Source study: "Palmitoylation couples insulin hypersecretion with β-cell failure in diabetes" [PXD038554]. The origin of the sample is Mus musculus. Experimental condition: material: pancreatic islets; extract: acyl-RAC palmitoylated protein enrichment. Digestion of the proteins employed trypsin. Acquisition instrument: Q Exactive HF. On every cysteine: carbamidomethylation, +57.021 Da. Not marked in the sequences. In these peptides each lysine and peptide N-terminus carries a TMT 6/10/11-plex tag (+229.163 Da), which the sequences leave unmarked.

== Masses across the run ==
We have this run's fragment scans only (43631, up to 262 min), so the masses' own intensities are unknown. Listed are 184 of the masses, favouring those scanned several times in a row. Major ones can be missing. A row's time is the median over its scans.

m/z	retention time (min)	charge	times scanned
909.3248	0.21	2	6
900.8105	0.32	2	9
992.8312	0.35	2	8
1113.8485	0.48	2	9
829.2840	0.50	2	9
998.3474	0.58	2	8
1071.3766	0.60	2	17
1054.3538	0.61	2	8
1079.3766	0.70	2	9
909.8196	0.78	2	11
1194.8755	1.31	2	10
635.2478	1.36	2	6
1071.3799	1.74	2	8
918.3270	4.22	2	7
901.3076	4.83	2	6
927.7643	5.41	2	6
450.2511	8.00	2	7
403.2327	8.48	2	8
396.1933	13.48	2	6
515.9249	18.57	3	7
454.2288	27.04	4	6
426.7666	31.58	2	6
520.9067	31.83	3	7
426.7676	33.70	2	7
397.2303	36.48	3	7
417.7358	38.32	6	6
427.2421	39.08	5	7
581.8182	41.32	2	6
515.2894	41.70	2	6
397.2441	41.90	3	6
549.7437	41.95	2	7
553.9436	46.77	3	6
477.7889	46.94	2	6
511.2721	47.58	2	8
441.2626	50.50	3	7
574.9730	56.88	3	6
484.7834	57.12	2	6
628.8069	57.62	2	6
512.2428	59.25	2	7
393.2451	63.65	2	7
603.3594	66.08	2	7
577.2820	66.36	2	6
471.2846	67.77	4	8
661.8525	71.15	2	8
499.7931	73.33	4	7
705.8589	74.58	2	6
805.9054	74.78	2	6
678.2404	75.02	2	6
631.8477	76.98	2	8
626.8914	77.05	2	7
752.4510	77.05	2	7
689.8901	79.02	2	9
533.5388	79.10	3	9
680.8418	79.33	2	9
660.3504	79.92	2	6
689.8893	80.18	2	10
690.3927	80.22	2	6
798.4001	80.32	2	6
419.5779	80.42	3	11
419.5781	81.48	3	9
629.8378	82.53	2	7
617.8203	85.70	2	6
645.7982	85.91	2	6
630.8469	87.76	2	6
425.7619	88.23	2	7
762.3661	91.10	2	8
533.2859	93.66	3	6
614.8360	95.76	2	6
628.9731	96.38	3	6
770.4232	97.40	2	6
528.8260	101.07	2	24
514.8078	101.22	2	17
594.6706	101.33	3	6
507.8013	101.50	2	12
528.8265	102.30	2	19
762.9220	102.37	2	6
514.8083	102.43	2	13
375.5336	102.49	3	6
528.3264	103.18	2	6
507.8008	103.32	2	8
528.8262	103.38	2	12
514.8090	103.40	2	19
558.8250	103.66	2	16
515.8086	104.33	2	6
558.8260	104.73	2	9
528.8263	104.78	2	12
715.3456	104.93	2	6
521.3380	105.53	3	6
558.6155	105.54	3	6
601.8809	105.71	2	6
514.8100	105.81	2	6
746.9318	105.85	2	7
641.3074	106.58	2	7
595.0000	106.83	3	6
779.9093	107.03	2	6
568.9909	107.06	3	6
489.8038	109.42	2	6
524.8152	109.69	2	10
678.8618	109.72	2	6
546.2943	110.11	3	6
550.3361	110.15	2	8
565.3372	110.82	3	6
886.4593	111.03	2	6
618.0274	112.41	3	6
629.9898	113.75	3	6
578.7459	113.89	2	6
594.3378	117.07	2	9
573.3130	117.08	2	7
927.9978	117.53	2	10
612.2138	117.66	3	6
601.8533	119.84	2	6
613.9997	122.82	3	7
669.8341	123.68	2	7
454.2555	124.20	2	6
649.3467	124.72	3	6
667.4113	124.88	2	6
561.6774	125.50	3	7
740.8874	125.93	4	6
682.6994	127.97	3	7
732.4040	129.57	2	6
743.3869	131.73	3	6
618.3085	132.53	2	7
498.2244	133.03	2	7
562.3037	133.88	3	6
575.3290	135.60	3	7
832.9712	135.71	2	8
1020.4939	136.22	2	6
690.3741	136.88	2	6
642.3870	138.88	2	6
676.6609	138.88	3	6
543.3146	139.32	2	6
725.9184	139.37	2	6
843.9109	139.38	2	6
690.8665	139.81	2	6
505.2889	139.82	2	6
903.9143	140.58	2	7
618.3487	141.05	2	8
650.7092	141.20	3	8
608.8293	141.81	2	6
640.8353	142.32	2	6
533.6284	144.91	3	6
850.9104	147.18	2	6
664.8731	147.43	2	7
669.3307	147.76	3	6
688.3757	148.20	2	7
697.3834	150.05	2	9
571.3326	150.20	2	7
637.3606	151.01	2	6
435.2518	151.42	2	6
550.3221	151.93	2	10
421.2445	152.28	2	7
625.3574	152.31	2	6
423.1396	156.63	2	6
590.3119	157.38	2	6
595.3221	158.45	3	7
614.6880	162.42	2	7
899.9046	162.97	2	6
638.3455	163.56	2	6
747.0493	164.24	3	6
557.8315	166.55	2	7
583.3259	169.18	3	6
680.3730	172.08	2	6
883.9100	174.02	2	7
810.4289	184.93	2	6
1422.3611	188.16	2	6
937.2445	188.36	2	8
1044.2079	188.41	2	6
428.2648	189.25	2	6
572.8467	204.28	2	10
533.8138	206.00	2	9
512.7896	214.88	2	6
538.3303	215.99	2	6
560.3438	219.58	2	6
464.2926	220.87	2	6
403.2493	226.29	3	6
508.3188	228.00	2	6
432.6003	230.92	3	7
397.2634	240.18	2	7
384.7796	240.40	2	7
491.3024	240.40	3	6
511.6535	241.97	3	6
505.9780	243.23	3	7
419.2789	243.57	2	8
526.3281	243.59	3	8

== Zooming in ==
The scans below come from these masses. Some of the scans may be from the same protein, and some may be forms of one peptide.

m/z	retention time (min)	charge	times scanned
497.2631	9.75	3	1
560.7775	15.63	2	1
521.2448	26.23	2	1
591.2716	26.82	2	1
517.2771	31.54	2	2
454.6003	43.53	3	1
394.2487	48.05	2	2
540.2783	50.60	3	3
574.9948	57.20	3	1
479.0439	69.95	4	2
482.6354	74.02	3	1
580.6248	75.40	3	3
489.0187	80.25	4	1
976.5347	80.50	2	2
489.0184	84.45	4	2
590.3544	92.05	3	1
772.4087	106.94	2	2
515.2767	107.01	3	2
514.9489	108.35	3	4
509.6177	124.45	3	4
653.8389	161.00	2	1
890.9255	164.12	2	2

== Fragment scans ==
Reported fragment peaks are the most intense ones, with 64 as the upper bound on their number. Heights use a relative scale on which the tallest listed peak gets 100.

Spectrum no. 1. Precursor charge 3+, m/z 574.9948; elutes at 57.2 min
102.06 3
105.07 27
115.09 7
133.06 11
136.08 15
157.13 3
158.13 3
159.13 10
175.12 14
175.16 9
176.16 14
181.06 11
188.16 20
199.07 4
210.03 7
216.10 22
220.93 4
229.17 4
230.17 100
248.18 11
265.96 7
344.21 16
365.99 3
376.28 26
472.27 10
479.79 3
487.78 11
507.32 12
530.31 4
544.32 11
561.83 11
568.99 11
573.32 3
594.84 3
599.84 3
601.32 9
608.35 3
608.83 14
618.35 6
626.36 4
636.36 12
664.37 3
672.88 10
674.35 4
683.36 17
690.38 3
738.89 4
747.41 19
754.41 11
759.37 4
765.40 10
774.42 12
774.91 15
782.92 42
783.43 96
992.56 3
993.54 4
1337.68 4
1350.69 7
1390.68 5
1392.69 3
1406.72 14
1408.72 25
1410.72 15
Likeliest peptide: NQEKEEMK - very strong
Marked peaks:
- 102.06: immonium E
- 230.17: cleaved tag
- 344.21: b1
- 376.28: y1
- 472.27: b2
- 479.79: b4++
- 507.32: y2
- 561.83: y5++
- 568.99: p-H2O+++
- 573.32: a3
- 601.32: b3
- 618.35: y3-H2O
- 626.36: y6++
- 636.36: y3
- 674.35: b7++
- 690.38: y7++
- 765.40: y4

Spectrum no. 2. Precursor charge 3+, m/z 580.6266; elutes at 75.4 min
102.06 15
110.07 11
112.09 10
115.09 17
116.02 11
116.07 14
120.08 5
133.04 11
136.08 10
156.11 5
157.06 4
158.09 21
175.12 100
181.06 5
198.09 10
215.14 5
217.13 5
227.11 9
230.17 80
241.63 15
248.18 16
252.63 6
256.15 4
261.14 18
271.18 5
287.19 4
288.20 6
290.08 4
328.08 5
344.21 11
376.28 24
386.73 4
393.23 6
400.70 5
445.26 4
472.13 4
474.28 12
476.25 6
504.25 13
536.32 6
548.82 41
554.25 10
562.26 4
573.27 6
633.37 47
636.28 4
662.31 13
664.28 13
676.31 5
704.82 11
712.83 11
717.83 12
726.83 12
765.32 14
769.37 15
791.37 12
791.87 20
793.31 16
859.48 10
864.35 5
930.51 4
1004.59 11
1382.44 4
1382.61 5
Likeliest peptide: NCCEASRPFTLR - very strong
Protein: Phospholipid scramblase 2 (Plscr2, Q9DCW2)
Marked peaks:
- 102.06: immonium E
- 112.09: immonium R-NH3
- 120.08: immonium F
- 133.04: immonium C(cam)
- 158.09: y1-NH3
- 175.12: y1
- 230.17: cleaved tag
- 271.18: y2-NH3
- 288.20: y2
- 344.21: b1
- 386.73: y6-NH3++
- 474.28: y8++
- 476.25: a2
- 504.25: b2
- 536.32: y4
- 554.25: b7++
- 633.37: y5
- 636.28: a3
- 664.28: b3
- 676.31: b9++
- 717.83: b10-H2O++
- 726.83: b10++
- 765.32: a4
- 793.31: b4
- 859.48: y7-NH3
- 864.35: b5
- 930.51: y8-NH3

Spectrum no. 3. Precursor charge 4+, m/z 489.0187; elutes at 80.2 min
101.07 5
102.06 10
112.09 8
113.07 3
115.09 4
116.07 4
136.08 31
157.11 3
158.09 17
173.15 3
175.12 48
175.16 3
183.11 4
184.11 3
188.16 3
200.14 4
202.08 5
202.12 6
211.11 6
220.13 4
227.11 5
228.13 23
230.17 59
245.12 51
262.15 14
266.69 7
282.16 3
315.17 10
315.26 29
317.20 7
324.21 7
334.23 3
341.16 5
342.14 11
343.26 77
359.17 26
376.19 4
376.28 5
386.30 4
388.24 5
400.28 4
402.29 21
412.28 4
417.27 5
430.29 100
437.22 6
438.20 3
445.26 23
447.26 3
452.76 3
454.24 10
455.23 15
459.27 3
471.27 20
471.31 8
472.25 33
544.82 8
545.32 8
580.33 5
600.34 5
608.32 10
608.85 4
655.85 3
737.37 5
Likeliest peptide: SQYEQLAEQN(deam)RK - strong; SQYEQLAEQ(deam)NRK - very weak
Marked peaks for the first candidate:
- 101.07: immonium Q
- 102.06: immonium E
- 112.09: immonium R-NH3
- 136.08: immonium Y
- 230.17: cleaved tag
- 266.69: y2++
- 317.20: b1
- 324.21: y3++
- 376.28: y1
- 388.24: y4++
- 417.27: a2
- 445.26: b2
- 452.76: y5++
- 544.82: y7++
- 545.32: y7++ iso1
- 580.33: a3
- 600.34: y8-NH3++
- 608.32: b3
- 608.85: y8++
- 737.37: b4

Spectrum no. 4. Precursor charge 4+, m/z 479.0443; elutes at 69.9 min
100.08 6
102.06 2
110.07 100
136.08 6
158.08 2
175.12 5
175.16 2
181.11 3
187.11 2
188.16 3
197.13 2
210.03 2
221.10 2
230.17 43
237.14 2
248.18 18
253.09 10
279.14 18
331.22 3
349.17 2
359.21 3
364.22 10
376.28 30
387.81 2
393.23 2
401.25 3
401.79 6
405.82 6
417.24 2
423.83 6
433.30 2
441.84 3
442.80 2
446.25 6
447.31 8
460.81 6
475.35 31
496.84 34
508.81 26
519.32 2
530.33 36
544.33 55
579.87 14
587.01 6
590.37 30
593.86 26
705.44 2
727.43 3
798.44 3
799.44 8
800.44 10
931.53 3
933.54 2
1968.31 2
Likeliest peptide: ESVGKGAVHDVK - very strong
Marked peaks:
- 102.06: immonium E
- 110.07: immonium H
- 187.11: int SV
- 230.17: cleaved tag
- 237.14: int VH
- 253.09: int HD
- 331.22: a1
- 359.21: b1
- 364.22: y4++
- 376.28: y1
- 446.25: b2
- 475.35: y2
- 508.81: b6++
- 544.33: b7++
- 590.37: y3
- 593.86: b8++
- 727.43: y4

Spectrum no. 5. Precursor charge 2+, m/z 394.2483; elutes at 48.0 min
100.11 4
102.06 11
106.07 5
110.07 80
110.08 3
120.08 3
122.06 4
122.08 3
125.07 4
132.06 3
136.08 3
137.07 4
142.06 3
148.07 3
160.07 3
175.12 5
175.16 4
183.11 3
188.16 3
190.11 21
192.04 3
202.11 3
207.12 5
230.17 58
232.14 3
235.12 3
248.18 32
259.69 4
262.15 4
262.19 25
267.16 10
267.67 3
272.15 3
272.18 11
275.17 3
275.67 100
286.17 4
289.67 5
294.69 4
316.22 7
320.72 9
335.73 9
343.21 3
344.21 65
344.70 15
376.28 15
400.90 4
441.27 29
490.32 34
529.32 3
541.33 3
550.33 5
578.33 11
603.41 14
Likeliest peptide: not identified

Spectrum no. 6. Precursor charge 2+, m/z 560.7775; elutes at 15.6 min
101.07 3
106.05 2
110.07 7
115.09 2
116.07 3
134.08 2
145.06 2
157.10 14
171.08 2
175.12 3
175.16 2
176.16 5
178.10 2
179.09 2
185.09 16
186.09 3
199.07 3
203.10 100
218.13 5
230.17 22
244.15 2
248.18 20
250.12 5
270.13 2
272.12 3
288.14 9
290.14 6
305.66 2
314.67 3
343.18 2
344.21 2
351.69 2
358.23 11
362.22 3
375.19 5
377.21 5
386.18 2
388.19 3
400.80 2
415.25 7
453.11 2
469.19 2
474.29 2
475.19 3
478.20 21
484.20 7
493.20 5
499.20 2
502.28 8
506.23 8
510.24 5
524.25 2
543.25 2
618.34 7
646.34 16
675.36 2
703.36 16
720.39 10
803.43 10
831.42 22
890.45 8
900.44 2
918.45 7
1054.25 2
Likeliest peptide: QGSGSGQSPS - very strong
Marked peaks:
- 101.07: immonium Q
- 106.05: y1
- 145.06: int GS
- 185.09: y2-H2O
- 186.09: int GQ
- 203.10: y2
- 230.17: cleaved tag
- 272.12: y3-H2O
- 290.14: y3
- 358.23: b1
- 415.25: b2
- 474.29: a3
- 502.28: b3
- 618.34: a5
- 646.34: b5
- 675.36: a6
- 703.36: b6
- 803.43: a7
- 831.42: b7
- 890.45: a8
- 900.44: b8-H2O
- 918.45: b8

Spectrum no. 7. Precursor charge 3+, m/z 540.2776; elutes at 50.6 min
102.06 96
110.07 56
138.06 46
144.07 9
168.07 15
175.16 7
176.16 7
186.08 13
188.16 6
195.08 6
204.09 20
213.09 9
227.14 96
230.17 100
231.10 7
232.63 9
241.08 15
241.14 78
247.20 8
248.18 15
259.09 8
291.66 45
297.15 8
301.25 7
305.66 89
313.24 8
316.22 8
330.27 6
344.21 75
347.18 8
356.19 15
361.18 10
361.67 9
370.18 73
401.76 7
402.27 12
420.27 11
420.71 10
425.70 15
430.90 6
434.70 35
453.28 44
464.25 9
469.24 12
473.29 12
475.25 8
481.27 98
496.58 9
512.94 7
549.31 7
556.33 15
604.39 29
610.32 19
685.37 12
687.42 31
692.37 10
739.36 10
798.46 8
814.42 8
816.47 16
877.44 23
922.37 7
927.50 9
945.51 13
Likeliest peptide: NHEEEM(ox)KDL - strong
Marked peaks:
- 102.06: immonium E
- 110.07: immonium H
- 230.17: cleaved tag
- 231.10: int EE-CO
- 232.63: b2-NH3++
- 241.08: int EE-H2O
- 241.14: b2++
- 259.09: int EE
- 297.15: b3-NH3++
- 305.66: b3++
- 316.22: a1
- 344.21: b1
- 361.18: b4-H2O++
- 361.67: b4-NH3++
- 370.18: b4++
- 425.70: b5-H2O++
- 434.70: b5++
- 453.28: a2
- 464.25: b2-NH3
- 473.29: int KD
- 481.27: b2
- 604.39: y3
- 610.32: b3
- 687.42: y4-CH4SO
- 739.36: b4
- 816.47: y5-CH4SO
- 945.51: y6-CH4SO

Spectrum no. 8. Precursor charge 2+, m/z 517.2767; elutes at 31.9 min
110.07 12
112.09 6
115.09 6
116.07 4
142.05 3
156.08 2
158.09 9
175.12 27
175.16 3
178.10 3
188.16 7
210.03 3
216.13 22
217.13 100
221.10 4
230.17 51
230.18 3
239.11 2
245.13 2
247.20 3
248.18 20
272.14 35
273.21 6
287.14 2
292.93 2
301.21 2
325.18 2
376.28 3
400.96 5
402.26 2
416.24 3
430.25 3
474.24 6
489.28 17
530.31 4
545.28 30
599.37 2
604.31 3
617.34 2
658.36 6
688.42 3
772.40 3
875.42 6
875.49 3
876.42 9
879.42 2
Likeliest peptide: AEDLNSR - strong
Protein: Transmembrane emp24 domain-containing protein 3 (Tmed3, Q78IS1)
Marked peaks:
- 112.09: immonium R-NH3
- 158.09: y1-NH3
- 175.12: y1
- 230.17: cleaved tag
- 245.13: y2-NH3
- 273.21: a1
- 301.21: b1
- 402.26: a2
- 430.25: b2
- 489.28: y4
- 545.28: b3
- 604.31: y5
- 658.36: b4
- 772.40: b5

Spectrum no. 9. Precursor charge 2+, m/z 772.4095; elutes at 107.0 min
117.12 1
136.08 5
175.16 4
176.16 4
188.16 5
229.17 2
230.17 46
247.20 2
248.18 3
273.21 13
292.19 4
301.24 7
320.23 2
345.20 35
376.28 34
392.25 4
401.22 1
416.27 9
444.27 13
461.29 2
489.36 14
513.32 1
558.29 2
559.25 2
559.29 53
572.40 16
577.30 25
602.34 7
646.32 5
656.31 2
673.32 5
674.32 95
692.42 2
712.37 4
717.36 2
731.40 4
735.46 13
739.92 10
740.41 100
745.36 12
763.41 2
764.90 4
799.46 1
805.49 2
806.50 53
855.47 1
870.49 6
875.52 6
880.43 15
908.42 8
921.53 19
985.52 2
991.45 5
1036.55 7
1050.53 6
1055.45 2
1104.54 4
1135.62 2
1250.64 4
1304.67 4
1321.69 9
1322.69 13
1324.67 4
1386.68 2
Likeliest peptide: DVDN(deam)AYM(ox)IK - very strong
Marked peaks:
- 136.08: immonium Y
- 230.17: cleaved tag
- 345.20: b1
- 376.28: y1
- 416.27: a2
- 444.27: b2
- 489.36: y2
- 559.29: b3
- 572.40: y3-CH4SO
- 646.32: a4
- 656.31: b4-H2O
- 674.32: b4
- 717.36: a5
- 735.46: y4-CH4SO
- 740.41: p-CH4SO++
- 745.36: b5
- 763.41: p-H2O++
- 799.46: y4
- 806.50: y5-CH4SO
- 870.49: y5
- 880.43: a6
- 908.42: b6
- 921.53: y6-CH4SO
- 985.52: y6
- 991.45: b7-CH4SO
- 1036.55: y7-CH4SO
- 1135.62: y8-CH4SO

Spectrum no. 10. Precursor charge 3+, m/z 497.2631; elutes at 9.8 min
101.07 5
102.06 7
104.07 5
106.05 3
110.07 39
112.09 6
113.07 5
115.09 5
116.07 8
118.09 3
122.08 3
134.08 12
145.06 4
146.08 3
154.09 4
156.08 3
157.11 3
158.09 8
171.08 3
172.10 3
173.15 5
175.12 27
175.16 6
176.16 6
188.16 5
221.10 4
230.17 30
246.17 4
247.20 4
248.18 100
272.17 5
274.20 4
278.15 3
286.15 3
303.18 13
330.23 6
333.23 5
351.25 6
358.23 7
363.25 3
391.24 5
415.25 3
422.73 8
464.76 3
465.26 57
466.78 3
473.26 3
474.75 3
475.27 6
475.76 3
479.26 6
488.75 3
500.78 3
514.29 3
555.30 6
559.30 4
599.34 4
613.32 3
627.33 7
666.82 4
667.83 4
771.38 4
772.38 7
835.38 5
Compared with scan 6, this peptide measures about 369.23 Da heavier. Recurring here: that scan's b1 and b2. Shifted by that mass: scan 6's y1 to 475.27 (y4 here).
Likeliest peptide: QGSGSGQSPSRGR - strong
Marked peaks:
- 101.07: immonium Q
- 112.09: immonium R-NH3
- 157.11: y1-H2O
- 158.09: y1-NH3
- 175.12: y1
- 230.17: cleaved tag
- 278.15: y5-NH3++
- 330.23: a1
- 358.23: b1
- 415.25: b2
- 422.73: y8++
- 475.27: y4
- 555.30: y5-NH3
- 559.30: b4

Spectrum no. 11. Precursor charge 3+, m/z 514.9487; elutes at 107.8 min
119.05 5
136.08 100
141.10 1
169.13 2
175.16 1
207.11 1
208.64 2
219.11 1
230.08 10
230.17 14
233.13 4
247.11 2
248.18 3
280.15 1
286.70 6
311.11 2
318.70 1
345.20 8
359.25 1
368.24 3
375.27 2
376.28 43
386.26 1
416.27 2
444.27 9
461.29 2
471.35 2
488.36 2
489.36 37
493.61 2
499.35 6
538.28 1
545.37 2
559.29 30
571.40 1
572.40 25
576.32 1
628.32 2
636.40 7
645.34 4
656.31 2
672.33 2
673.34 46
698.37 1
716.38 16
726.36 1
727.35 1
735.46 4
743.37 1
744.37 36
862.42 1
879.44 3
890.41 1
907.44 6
Compared with scan 9, this peptide measures about 0.98 Da lighter. Shared peaks include scan 9's b1, b2, b3, y1 and y2. Moved by the same mass: that scan's b4 to 673.34, b5 to 744.37, b6 to 907.44.
Likeliest peptide: DVDNAYM(ox)IK - very strong
Marked peaks:
- 136.08: immonium Y
- 230.17: cleaved tag
- 286.70: y3-CH4SO++
- 311.11: int YM(ox)
- 318.70: y3++
- 345.20: b1
- 359.25: y1-NH3
- 376.28: y1
- 416.27: a2
- 444.27: b2
- 471.35: y2-H2O
- 489.36: y2
- 493.61: p-CH4SO+++
- 559.29: b3
- 572.40: y3-CH4SO
- 636.40: y3
- 645.34: a4
- 656.31: b4-NH3
- 673.34: b4
- 716.38: a5
- 726.36: b5-H2O
- 727.35: b5-NH3
- 735.46: y4-CH4SO
- 744.37: b5
- 879.44: a6
- 890.41: b6-NH3
- 907.44: b6

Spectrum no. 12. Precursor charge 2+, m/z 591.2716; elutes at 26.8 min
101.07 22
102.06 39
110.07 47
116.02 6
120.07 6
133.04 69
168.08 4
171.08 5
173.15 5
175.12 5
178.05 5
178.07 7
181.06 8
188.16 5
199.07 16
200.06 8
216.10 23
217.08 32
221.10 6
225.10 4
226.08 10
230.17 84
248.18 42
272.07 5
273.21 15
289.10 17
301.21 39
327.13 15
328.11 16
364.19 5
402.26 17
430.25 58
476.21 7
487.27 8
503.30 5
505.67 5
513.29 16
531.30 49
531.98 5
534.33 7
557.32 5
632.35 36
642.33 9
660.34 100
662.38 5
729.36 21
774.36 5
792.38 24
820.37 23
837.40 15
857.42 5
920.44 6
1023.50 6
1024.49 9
Likeliest peptide: AETECQNT - very strong
Marked peaks:
- 101.07: immonium Q
- 102.06: y1-H2O
- 120.07: y1
- 133.04: immonium C(cam)
- 216.10: y2-H2O
- 217.08: y2-NH3
- 230.17: cleaved tag
- 273.21: a1
- 289.10: int CQ
- 301.21: b1
- 402.26: a2
- 430.25: b2
- 503.30: a3
- 513.29: b3-H2O
- 531.30: b3
- 632.35: a4
- 642.33: b4-H2O
- 660.34: b4
- 792.38: a5
- 820.37: b5

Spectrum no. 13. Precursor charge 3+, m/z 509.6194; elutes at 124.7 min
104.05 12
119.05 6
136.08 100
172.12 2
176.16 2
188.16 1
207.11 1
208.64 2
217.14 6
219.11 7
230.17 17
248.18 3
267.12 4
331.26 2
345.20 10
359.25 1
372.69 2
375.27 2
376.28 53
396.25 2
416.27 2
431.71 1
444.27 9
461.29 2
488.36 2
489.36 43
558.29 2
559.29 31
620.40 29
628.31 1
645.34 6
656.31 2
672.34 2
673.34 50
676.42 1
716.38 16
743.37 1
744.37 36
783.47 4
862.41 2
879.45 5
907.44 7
Compared with scan 11, the neutral mass is about 15.99 Da lighter. Recurring here: scan 11's b1, b2, b3, b4, b5, b6, y1 and y2. Shifted by that mass: scan 11's y3 to 620.40.
Likeliest peptide: DVDNAYMIK - very strong
Marked peaks:
- 104.05: immonium M
- 136.08: immonium Y
- 230.17: cleaved tag
- 345.20: b1
- 359.25: y1-NH3
- 376.28: y1
- 416.27: a2
- 444.27: b2
- 489.36: y2
- 559.29: b3
- 620.40: y3
- 645.34: a4
- 656.31: b4-NH3
- 673.34: b4
- 716.38: a5
- 744.37: b5
- 783.47: y4
- 879.45: a6
- 907.44: b6

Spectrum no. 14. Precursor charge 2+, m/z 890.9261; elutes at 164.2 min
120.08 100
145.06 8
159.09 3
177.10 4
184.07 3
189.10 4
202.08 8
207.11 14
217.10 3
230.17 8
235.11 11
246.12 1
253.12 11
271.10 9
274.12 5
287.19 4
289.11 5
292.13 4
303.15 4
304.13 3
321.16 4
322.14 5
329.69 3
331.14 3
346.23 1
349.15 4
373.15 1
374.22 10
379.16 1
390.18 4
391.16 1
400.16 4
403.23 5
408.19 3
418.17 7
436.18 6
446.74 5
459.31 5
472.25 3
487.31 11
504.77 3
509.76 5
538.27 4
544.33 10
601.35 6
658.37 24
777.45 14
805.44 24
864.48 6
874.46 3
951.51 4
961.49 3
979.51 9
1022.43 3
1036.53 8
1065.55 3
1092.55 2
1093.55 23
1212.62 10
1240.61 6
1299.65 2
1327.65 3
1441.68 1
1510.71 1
Likeliest peptide: GSLGGGFSSGGFSGGSFS - very strong
Marked peaks:
- 120.08: immonium F
- 145.06: int SG
- 184.07: int SGG-H2O
- 202.08: int SGG
- 230.17: cleaved tag
- 235.11: y2-H2O
- 253.12: y2
- 274.12: int GFS-H2O
- 287.19: b1
- 289.11: int SSGG
- 292.13: int GFS
- 322.14: y3-H2O
- 346.23: a2
- 349.15: int GGFS
- 374.22: b2
- 379.16: y4-H2O
- 436.18: y5-H2O
- 459.31: a3
- 487.31: b3
- 544.33: b4
- 601.35: b5
- 658.37: b6
- 777.45: a7
- 805.44: b7
- 874.46: b8-H2O
- 951.51: a9
- 961.49: b9-H2O
- 979.51: b9
- 1036.53: b10
- 1065.55: a11
- 1093.55: b11
- 1212.62: a12
- 1240.61: b12
- 1299.65: a13
- 1327.65: b13
- 1441.68: b15
- 1510.71: b16-H2O

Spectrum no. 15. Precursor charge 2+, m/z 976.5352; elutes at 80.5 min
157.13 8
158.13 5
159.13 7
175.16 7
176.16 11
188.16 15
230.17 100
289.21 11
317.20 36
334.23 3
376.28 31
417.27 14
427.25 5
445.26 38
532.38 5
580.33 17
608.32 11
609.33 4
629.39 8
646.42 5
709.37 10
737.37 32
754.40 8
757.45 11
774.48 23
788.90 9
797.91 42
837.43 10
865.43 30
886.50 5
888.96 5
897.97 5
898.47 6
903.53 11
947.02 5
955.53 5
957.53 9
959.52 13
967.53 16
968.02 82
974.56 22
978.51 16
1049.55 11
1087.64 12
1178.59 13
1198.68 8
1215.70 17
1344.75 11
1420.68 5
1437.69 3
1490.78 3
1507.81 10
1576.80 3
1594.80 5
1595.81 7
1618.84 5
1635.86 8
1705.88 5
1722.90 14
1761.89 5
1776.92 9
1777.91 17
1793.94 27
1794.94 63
Compared with scan 3, this peptide measures about 0.99 Da lighter. The peaks in common include that scan's b1, b2, b4 and y1.
Likeliest peptide: SQYEQLAEQNRK - very strong
Marked peaks:
- 230.17: cleaved tag
- 289.21: a1
- 317.20: b1
- 376.28: y1
- 417.27: a2
- 427.25: b2-H2O
- 445.26: b2
- 532.38: y2
- 580.33: a3
- 629.39: y3-NH3
- 646.42: y3
- 709.37: a4
- 737.37: b4
- 757.45: y4-NH3
- 774.48: y4
- 788.90: b11++
- 837.43: a5
- 865.43: b5
- 886.50: y5-NH3
- 903.53: y5
- 957.53: y6-NH3
- 967.53: p-H2O++
- 968.02: p-NH3++
- 974.56: y6
- 978.51: b6
- 1049.55: b7
- 1087.64: y7
- 1178.59: b8
- 1198.68: y8-NH3
- 1215.70: y8
- 1344.75: y9
- 1490.78: y10-NH3
- 1507.81: y10
- 1576.80: b11
- 1618.84: y11-NH3
- 1635.86: y11

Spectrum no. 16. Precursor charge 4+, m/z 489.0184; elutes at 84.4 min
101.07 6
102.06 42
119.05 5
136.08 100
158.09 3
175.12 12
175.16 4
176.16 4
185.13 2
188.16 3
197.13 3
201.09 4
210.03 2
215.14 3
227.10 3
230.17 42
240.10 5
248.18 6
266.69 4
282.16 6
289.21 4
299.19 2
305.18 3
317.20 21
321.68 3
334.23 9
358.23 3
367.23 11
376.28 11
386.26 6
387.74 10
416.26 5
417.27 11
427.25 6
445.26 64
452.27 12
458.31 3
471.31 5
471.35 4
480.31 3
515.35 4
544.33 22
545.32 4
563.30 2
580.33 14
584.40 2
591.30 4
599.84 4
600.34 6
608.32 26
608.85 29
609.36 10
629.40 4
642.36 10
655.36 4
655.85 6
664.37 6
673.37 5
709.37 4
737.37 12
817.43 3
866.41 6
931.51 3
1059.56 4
The same precursor as scan 3, but 4 min later. A modification may sit on another residue here, which would move the fragments between the two sites. Shared peaks include that scan's b1, b2, b3, b4, y1, y2++ and y8++.
Likeliest peptide: SQYEQ(deam)LAEQNRK - very strong
Marked peaks:
- 101.07: immonium Q
- 102.06: immonium E
- 136.08: immonium Y
- 185.13: int LA
- 201.09: int AE
- 230.17: cleaved tag
- 266.69: y2++
- 289.21: a1
- 317.20: b1
- 376.28: y1
- 387.74: y4++
- 417.27: a2
- 427.25: b2-H2O
- 445.26: b2
- 452.27: y5++
- 515.35: y2-NH3
- 544.33: y7++
- 580.33: a3
- 591.30: b3-NH3
- 599.84: y8-H2O++
- 600.34: y8-NH3++
- 608.32: b3
- 608.85: y8++
- 629.40: y3-NH3
- 664.37: y9-H2O++
- 673.37: y9++
- 709.37: a4
- 737.37: b4
- 866.41: b5

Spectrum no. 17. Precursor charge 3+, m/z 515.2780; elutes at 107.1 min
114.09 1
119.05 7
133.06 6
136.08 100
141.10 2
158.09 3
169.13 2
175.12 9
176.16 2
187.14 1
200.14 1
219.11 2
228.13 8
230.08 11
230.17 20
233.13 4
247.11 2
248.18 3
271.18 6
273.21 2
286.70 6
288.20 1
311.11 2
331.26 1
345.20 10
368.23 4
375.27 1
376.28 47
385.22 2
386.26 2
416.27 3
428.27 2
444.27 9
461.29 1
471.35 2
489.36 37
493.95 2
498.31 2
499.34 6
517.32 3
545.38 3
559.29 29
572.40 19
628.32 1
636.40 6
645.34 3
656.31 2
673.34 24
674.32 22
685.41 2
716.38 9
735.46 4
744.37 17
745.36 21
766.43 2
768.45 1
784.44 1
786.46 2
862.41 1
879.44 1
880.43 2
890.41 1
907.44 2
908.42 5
The same neutral mass as scan 9, at another charge and at about the same time. The peaks in common include scan 9's b1, b2, b3, b4, b5, b6, y1 and y2.
Likeliest peptide: DVDN(deam)AYM(ox)IK - strong; DVDNAYM(ox)IK via the M+1 peak - very weak
Marked peaks for the first candidate:
- 136.08: immonium Y
- 230.17: cleaved tag
- 311.11: int YM(ox)
- 345.20: b1
- 376.28: y1
- 416.27: a2
- 444.27: b2
- 471.35: y2-H2O
- 489.36: y2
- 493.95: p-CH4SO+++
- 559.29: b3
- 572.40: y3-CH4SO
- 636.40: y3
- 656.31: b4-H2O
- 674.32: b4
- 735.46: y4-CH4SO
- 745.36: b5
- 880.43: a6
- 890.41: b6-H2O
- 908.42: b6

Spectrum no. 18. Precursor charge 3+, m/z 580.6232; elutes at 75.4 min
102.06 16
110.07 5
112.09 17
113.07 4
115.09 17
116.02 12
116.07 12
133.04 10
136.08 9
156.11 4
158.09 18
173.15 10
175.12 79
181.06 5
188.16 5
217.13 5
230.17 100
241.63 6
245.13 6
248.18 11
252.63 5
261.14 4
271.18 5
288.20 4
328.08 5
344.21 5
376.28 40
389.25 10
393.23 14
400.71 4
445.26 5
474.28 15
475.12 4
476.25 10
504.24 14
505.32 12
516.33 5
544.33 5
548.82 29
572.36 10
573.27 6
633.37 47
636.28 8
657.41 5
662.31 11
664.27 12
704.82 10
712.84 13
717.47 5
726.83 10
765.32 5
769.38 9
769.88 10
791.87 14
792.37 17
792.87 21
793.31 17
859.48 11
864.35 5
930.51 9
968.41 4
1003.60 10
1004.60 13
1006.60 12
The same precursor as scan 2 and at about the same time. Shared peaks include scan 2's b3, b4, b5, b10++, y1, y2, y5 and y8++.
Likeliest peptide: NCCEASRPFTLR - very strong
Protein: Phospholipid scramblase 2 (Plscr2, Q9DCW2)
Marked peaks:
- 102.06: immonium E
- 112.09: immonium R-NH3
- 133.04: immonium C(cam)
- 158.09: y1-NH3
- 175.12: y1
- 230.17: cleaved tag
- 271.18: y2-NH3
- 288.20: y2
- 344.21: b1
- 389.25: y3
- 474.28: y8++
- 476.25: a2
- 504.24: b2
- 633.37: y5
- 636.28: a3
- 664.27: b3
- 726.83: b10++
- 765.32: a4
- 793.31: b4
- 859.48: y7-NH3
- 864.35: b5
- 930.51: y8-NH3

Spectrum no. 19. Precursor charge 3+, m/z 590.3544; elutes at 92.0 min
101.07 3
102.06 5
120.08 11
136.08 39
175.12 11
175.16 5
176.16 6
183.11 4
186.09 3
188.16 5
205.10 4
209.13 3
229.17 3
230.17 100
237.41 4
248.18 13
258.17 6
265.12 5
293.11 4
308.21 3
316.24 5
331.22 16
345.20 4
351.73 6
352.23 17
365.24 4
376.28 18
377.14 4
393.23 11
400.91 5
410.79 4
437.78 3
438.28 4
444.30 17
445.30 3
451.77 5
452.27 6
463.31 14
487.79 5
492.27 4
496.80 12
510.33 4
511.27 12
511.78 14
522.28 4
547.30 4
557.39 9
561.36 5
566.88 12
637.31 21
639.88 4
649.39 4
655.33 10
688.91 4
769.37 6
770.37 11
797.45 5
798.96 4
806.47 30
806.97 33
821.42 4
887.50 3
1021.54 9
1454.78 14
Likeliest peptide: YEDIAQKSK - very strong
Marked peaks:
- 101.07: immonium Q
- 102.06: immonium E
- 136.08: immonium Y
- 230.17: cleaved tag
- 365.24: a1
- 376.28: y1
- 393.23: b1
- 410.79: y3++
- 445.30: y2-H2O
- 463.31: y2
- 510.33: y5++
- 522.28: b2
- 566.88: y6++
- 637.31: b3
- 688.91: y8++
- 821.42: b5

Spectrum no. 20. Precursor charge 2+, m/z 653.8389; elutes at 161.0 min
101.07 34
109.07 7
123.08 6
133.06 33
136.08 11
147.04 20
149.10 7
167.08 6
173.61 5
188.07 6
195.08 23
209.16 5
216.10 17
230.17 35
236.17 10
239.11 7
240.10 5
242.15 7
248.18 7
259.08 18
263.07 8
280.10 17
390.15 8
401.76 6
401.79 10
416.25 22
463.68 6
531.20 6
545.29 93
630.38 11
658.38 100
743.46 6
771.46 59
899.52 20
Likeliest peptide: WELLQQM(ox)N - very strong
Marked peaks:
- 101.07: immonium Q
- 133.06: y1
- 216.10: y2-CH4SO
- 230.17: cleaved tag
- 242.15: int LQ
- 263.07: y2-NH3
- 280.10: y2
- 390.15: y3-H2O
- 416.25: b1
- 545.29: b2
- 630.38: a3
- 658.38: b3
- 743.46: a4
- 771.46: b4
- 899.52: b5

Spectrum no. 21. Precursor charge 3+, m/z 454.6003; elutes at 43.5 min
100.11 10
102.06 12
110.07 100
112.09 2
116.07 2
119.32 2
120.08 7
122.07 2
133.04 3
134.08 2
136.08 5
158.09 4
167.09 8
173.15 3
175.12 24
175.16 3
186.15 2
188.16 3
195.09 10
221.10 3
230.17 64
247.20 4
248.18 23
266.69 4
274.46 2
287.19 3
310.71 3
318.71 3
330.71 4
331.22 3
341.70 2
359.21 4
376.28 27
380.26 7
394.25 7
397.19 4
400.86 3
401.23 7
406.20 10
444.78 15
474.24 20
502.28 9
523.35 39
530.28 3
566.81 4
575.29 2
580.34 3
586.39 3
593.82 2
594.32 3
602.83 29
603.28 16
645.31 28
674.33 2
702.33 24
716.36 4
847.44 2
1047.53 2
Likeliest peptide: EDEINKR - very strong
Marked peaks:
- 102.06: immonium E
- 112.09: immonium R-NH3
- 158.09: y1-NH3
- 175.12: y1
- 230.17: cleaved tag
- 266.69: y2++
- 331.22: a1
- 359.21: b1
- 380.26: y4++
- 444.78: y5++
- 474.24: b2
- 575.29: a3
- 603.28: b3
- 716.36: b4

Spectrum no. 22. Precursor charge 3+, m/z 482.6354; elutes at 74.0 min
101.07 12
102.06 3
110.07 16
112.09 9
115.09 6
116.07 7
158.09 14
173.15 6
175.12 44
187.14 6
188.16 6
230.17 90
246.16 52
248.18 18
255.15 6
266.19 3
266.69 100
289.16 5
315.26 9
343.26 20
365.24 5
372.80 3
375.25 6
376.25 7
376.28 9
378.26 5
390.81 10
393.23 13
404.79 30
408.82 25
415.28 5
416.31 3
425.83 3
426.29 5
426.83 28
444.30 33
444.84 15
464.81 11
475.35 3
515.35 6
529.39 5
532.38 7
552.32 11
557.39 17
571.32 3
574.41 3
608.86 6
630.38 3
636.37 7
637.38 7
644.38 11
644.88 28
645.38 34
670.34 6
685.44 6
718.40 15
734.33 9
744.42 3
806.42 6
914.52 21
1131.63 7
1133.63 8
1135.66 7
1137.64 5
Likeliest peptide: LTLQNDKR - very strong
Protein: Phospholipid scramblase 2 (Plscr2, Q9DCW2)
Marked peaks:
- 101.07: immonium Q
- 112.09: immonium R-NH3
- 158.09: y1-NH3
- 175.12: y1
- 230.17: cleaved tag
- 266.69: y2++
- 315.26: a1
- 343.26: b1
- 416.31: a2
- 426.29: b2-H2O
- 444.30: b2
- 515.35: y2-NH3
- 529.39: a3
- 532.38: y2
- 552.32: y7++
- 557.39: b3
- 630.38: y3-NH3
- 685.44: b4
- 744.42: y4-NH3
- 914.52: b6

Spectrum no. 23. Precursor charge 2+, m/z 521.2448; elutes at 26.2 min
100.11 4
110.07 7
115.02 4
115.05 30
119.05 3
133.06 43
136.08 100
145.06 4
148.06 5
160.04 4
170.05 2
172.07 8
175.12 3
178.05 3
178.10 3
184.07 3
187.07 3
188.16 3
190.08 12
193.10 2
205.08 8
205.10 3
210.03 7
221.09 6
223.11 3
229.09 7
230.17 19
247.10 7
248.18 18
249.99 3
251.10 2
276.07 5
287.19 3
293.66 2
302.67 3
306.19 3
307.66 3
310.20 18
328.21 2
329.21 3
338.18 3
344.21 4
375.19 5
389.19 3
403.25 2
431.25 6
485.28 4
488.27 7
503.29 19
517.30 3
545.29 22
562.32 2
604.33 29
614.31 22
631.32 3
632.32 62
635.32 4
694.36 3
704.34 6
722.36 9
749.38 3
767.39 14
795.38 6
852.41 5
Likeliest peptide: GGSGGSYGGGG - very strong
Marked peaks:
- 115.05: y2-H2O
- 133.06: y2
- 136.08: immonium Y
- 145.06: int GS
- 172.07: y3-H2O
- 190.08: y3
- 193.10: int YG-CO
- 221.09: int YG
- 223.11: int SY-CO
- 229.09: y4-H2O
- 230.17: cleaved tag
- 247.10: y4
- 251.10: int SY
- 287.19: b1
- 344.21: b2
- 403.25: a3
- 431.25: b3
- 488.27: b4
- 517.30: a5
- 545.29: b5
- 604.33: a6
- 614.31: b6-H2O
- 632.32: b6
- 767.39: a7
- 795.38: b7
- 852.41: b8

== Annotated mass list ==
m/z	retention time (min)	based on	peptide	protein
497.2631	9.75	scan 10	QGSGSGQSPSRGR	-
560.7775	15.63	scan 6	QGSGSGQSPS	-
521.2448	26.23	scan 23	GGSGGSYGGGG	-
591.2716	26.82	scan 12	AETECQNT	-
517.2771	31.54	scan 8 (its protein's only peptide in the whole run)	AEDLNSR	Tmed3 (rests on one peptide)
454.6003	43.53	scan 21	EDEINKR	-
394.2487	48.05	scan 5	not assigned	-
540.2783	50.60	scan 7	NHEEEM(ox)KDL	-
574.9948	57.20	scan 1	NQEKEEMK	-
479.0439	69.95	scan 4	ESVGKGAVHDVK	-
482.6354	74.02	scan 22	LTLQNDKR	Plscr2
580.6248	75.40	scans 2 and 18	NCCEASRPFTLR	Plscr2
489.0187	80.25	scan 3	SQYEQLAEQN(deam)RK (site uncertain)	-
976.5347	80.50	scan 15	SQYEQLAEQNRK	-
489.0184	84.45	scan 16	SQYEQ(deam)LAEQNRK	-
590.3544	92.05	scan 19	YEDIAQKSK	-
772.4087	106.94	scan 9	DVDN(deam)AYM(ox)IK	-
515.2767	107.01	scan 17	DVDN(deam)AYM(ox)IK	-
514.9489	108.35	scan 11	DVDNAYM(ox)IK	-
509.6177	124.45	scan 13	DVDNAYMIK	-
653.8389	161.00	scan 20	WELLQQM(ox)N	-
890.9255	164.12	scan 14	GSLGGGFSSGGFSGGSFS	-

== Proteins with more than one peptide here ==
- Scans 2, 18 and 22: 2 peptides of Phospholipid scramblase 2 (Plscr2, Q9DCW2). These scans cover residues 150-161 and 215-222 of its 307 residues.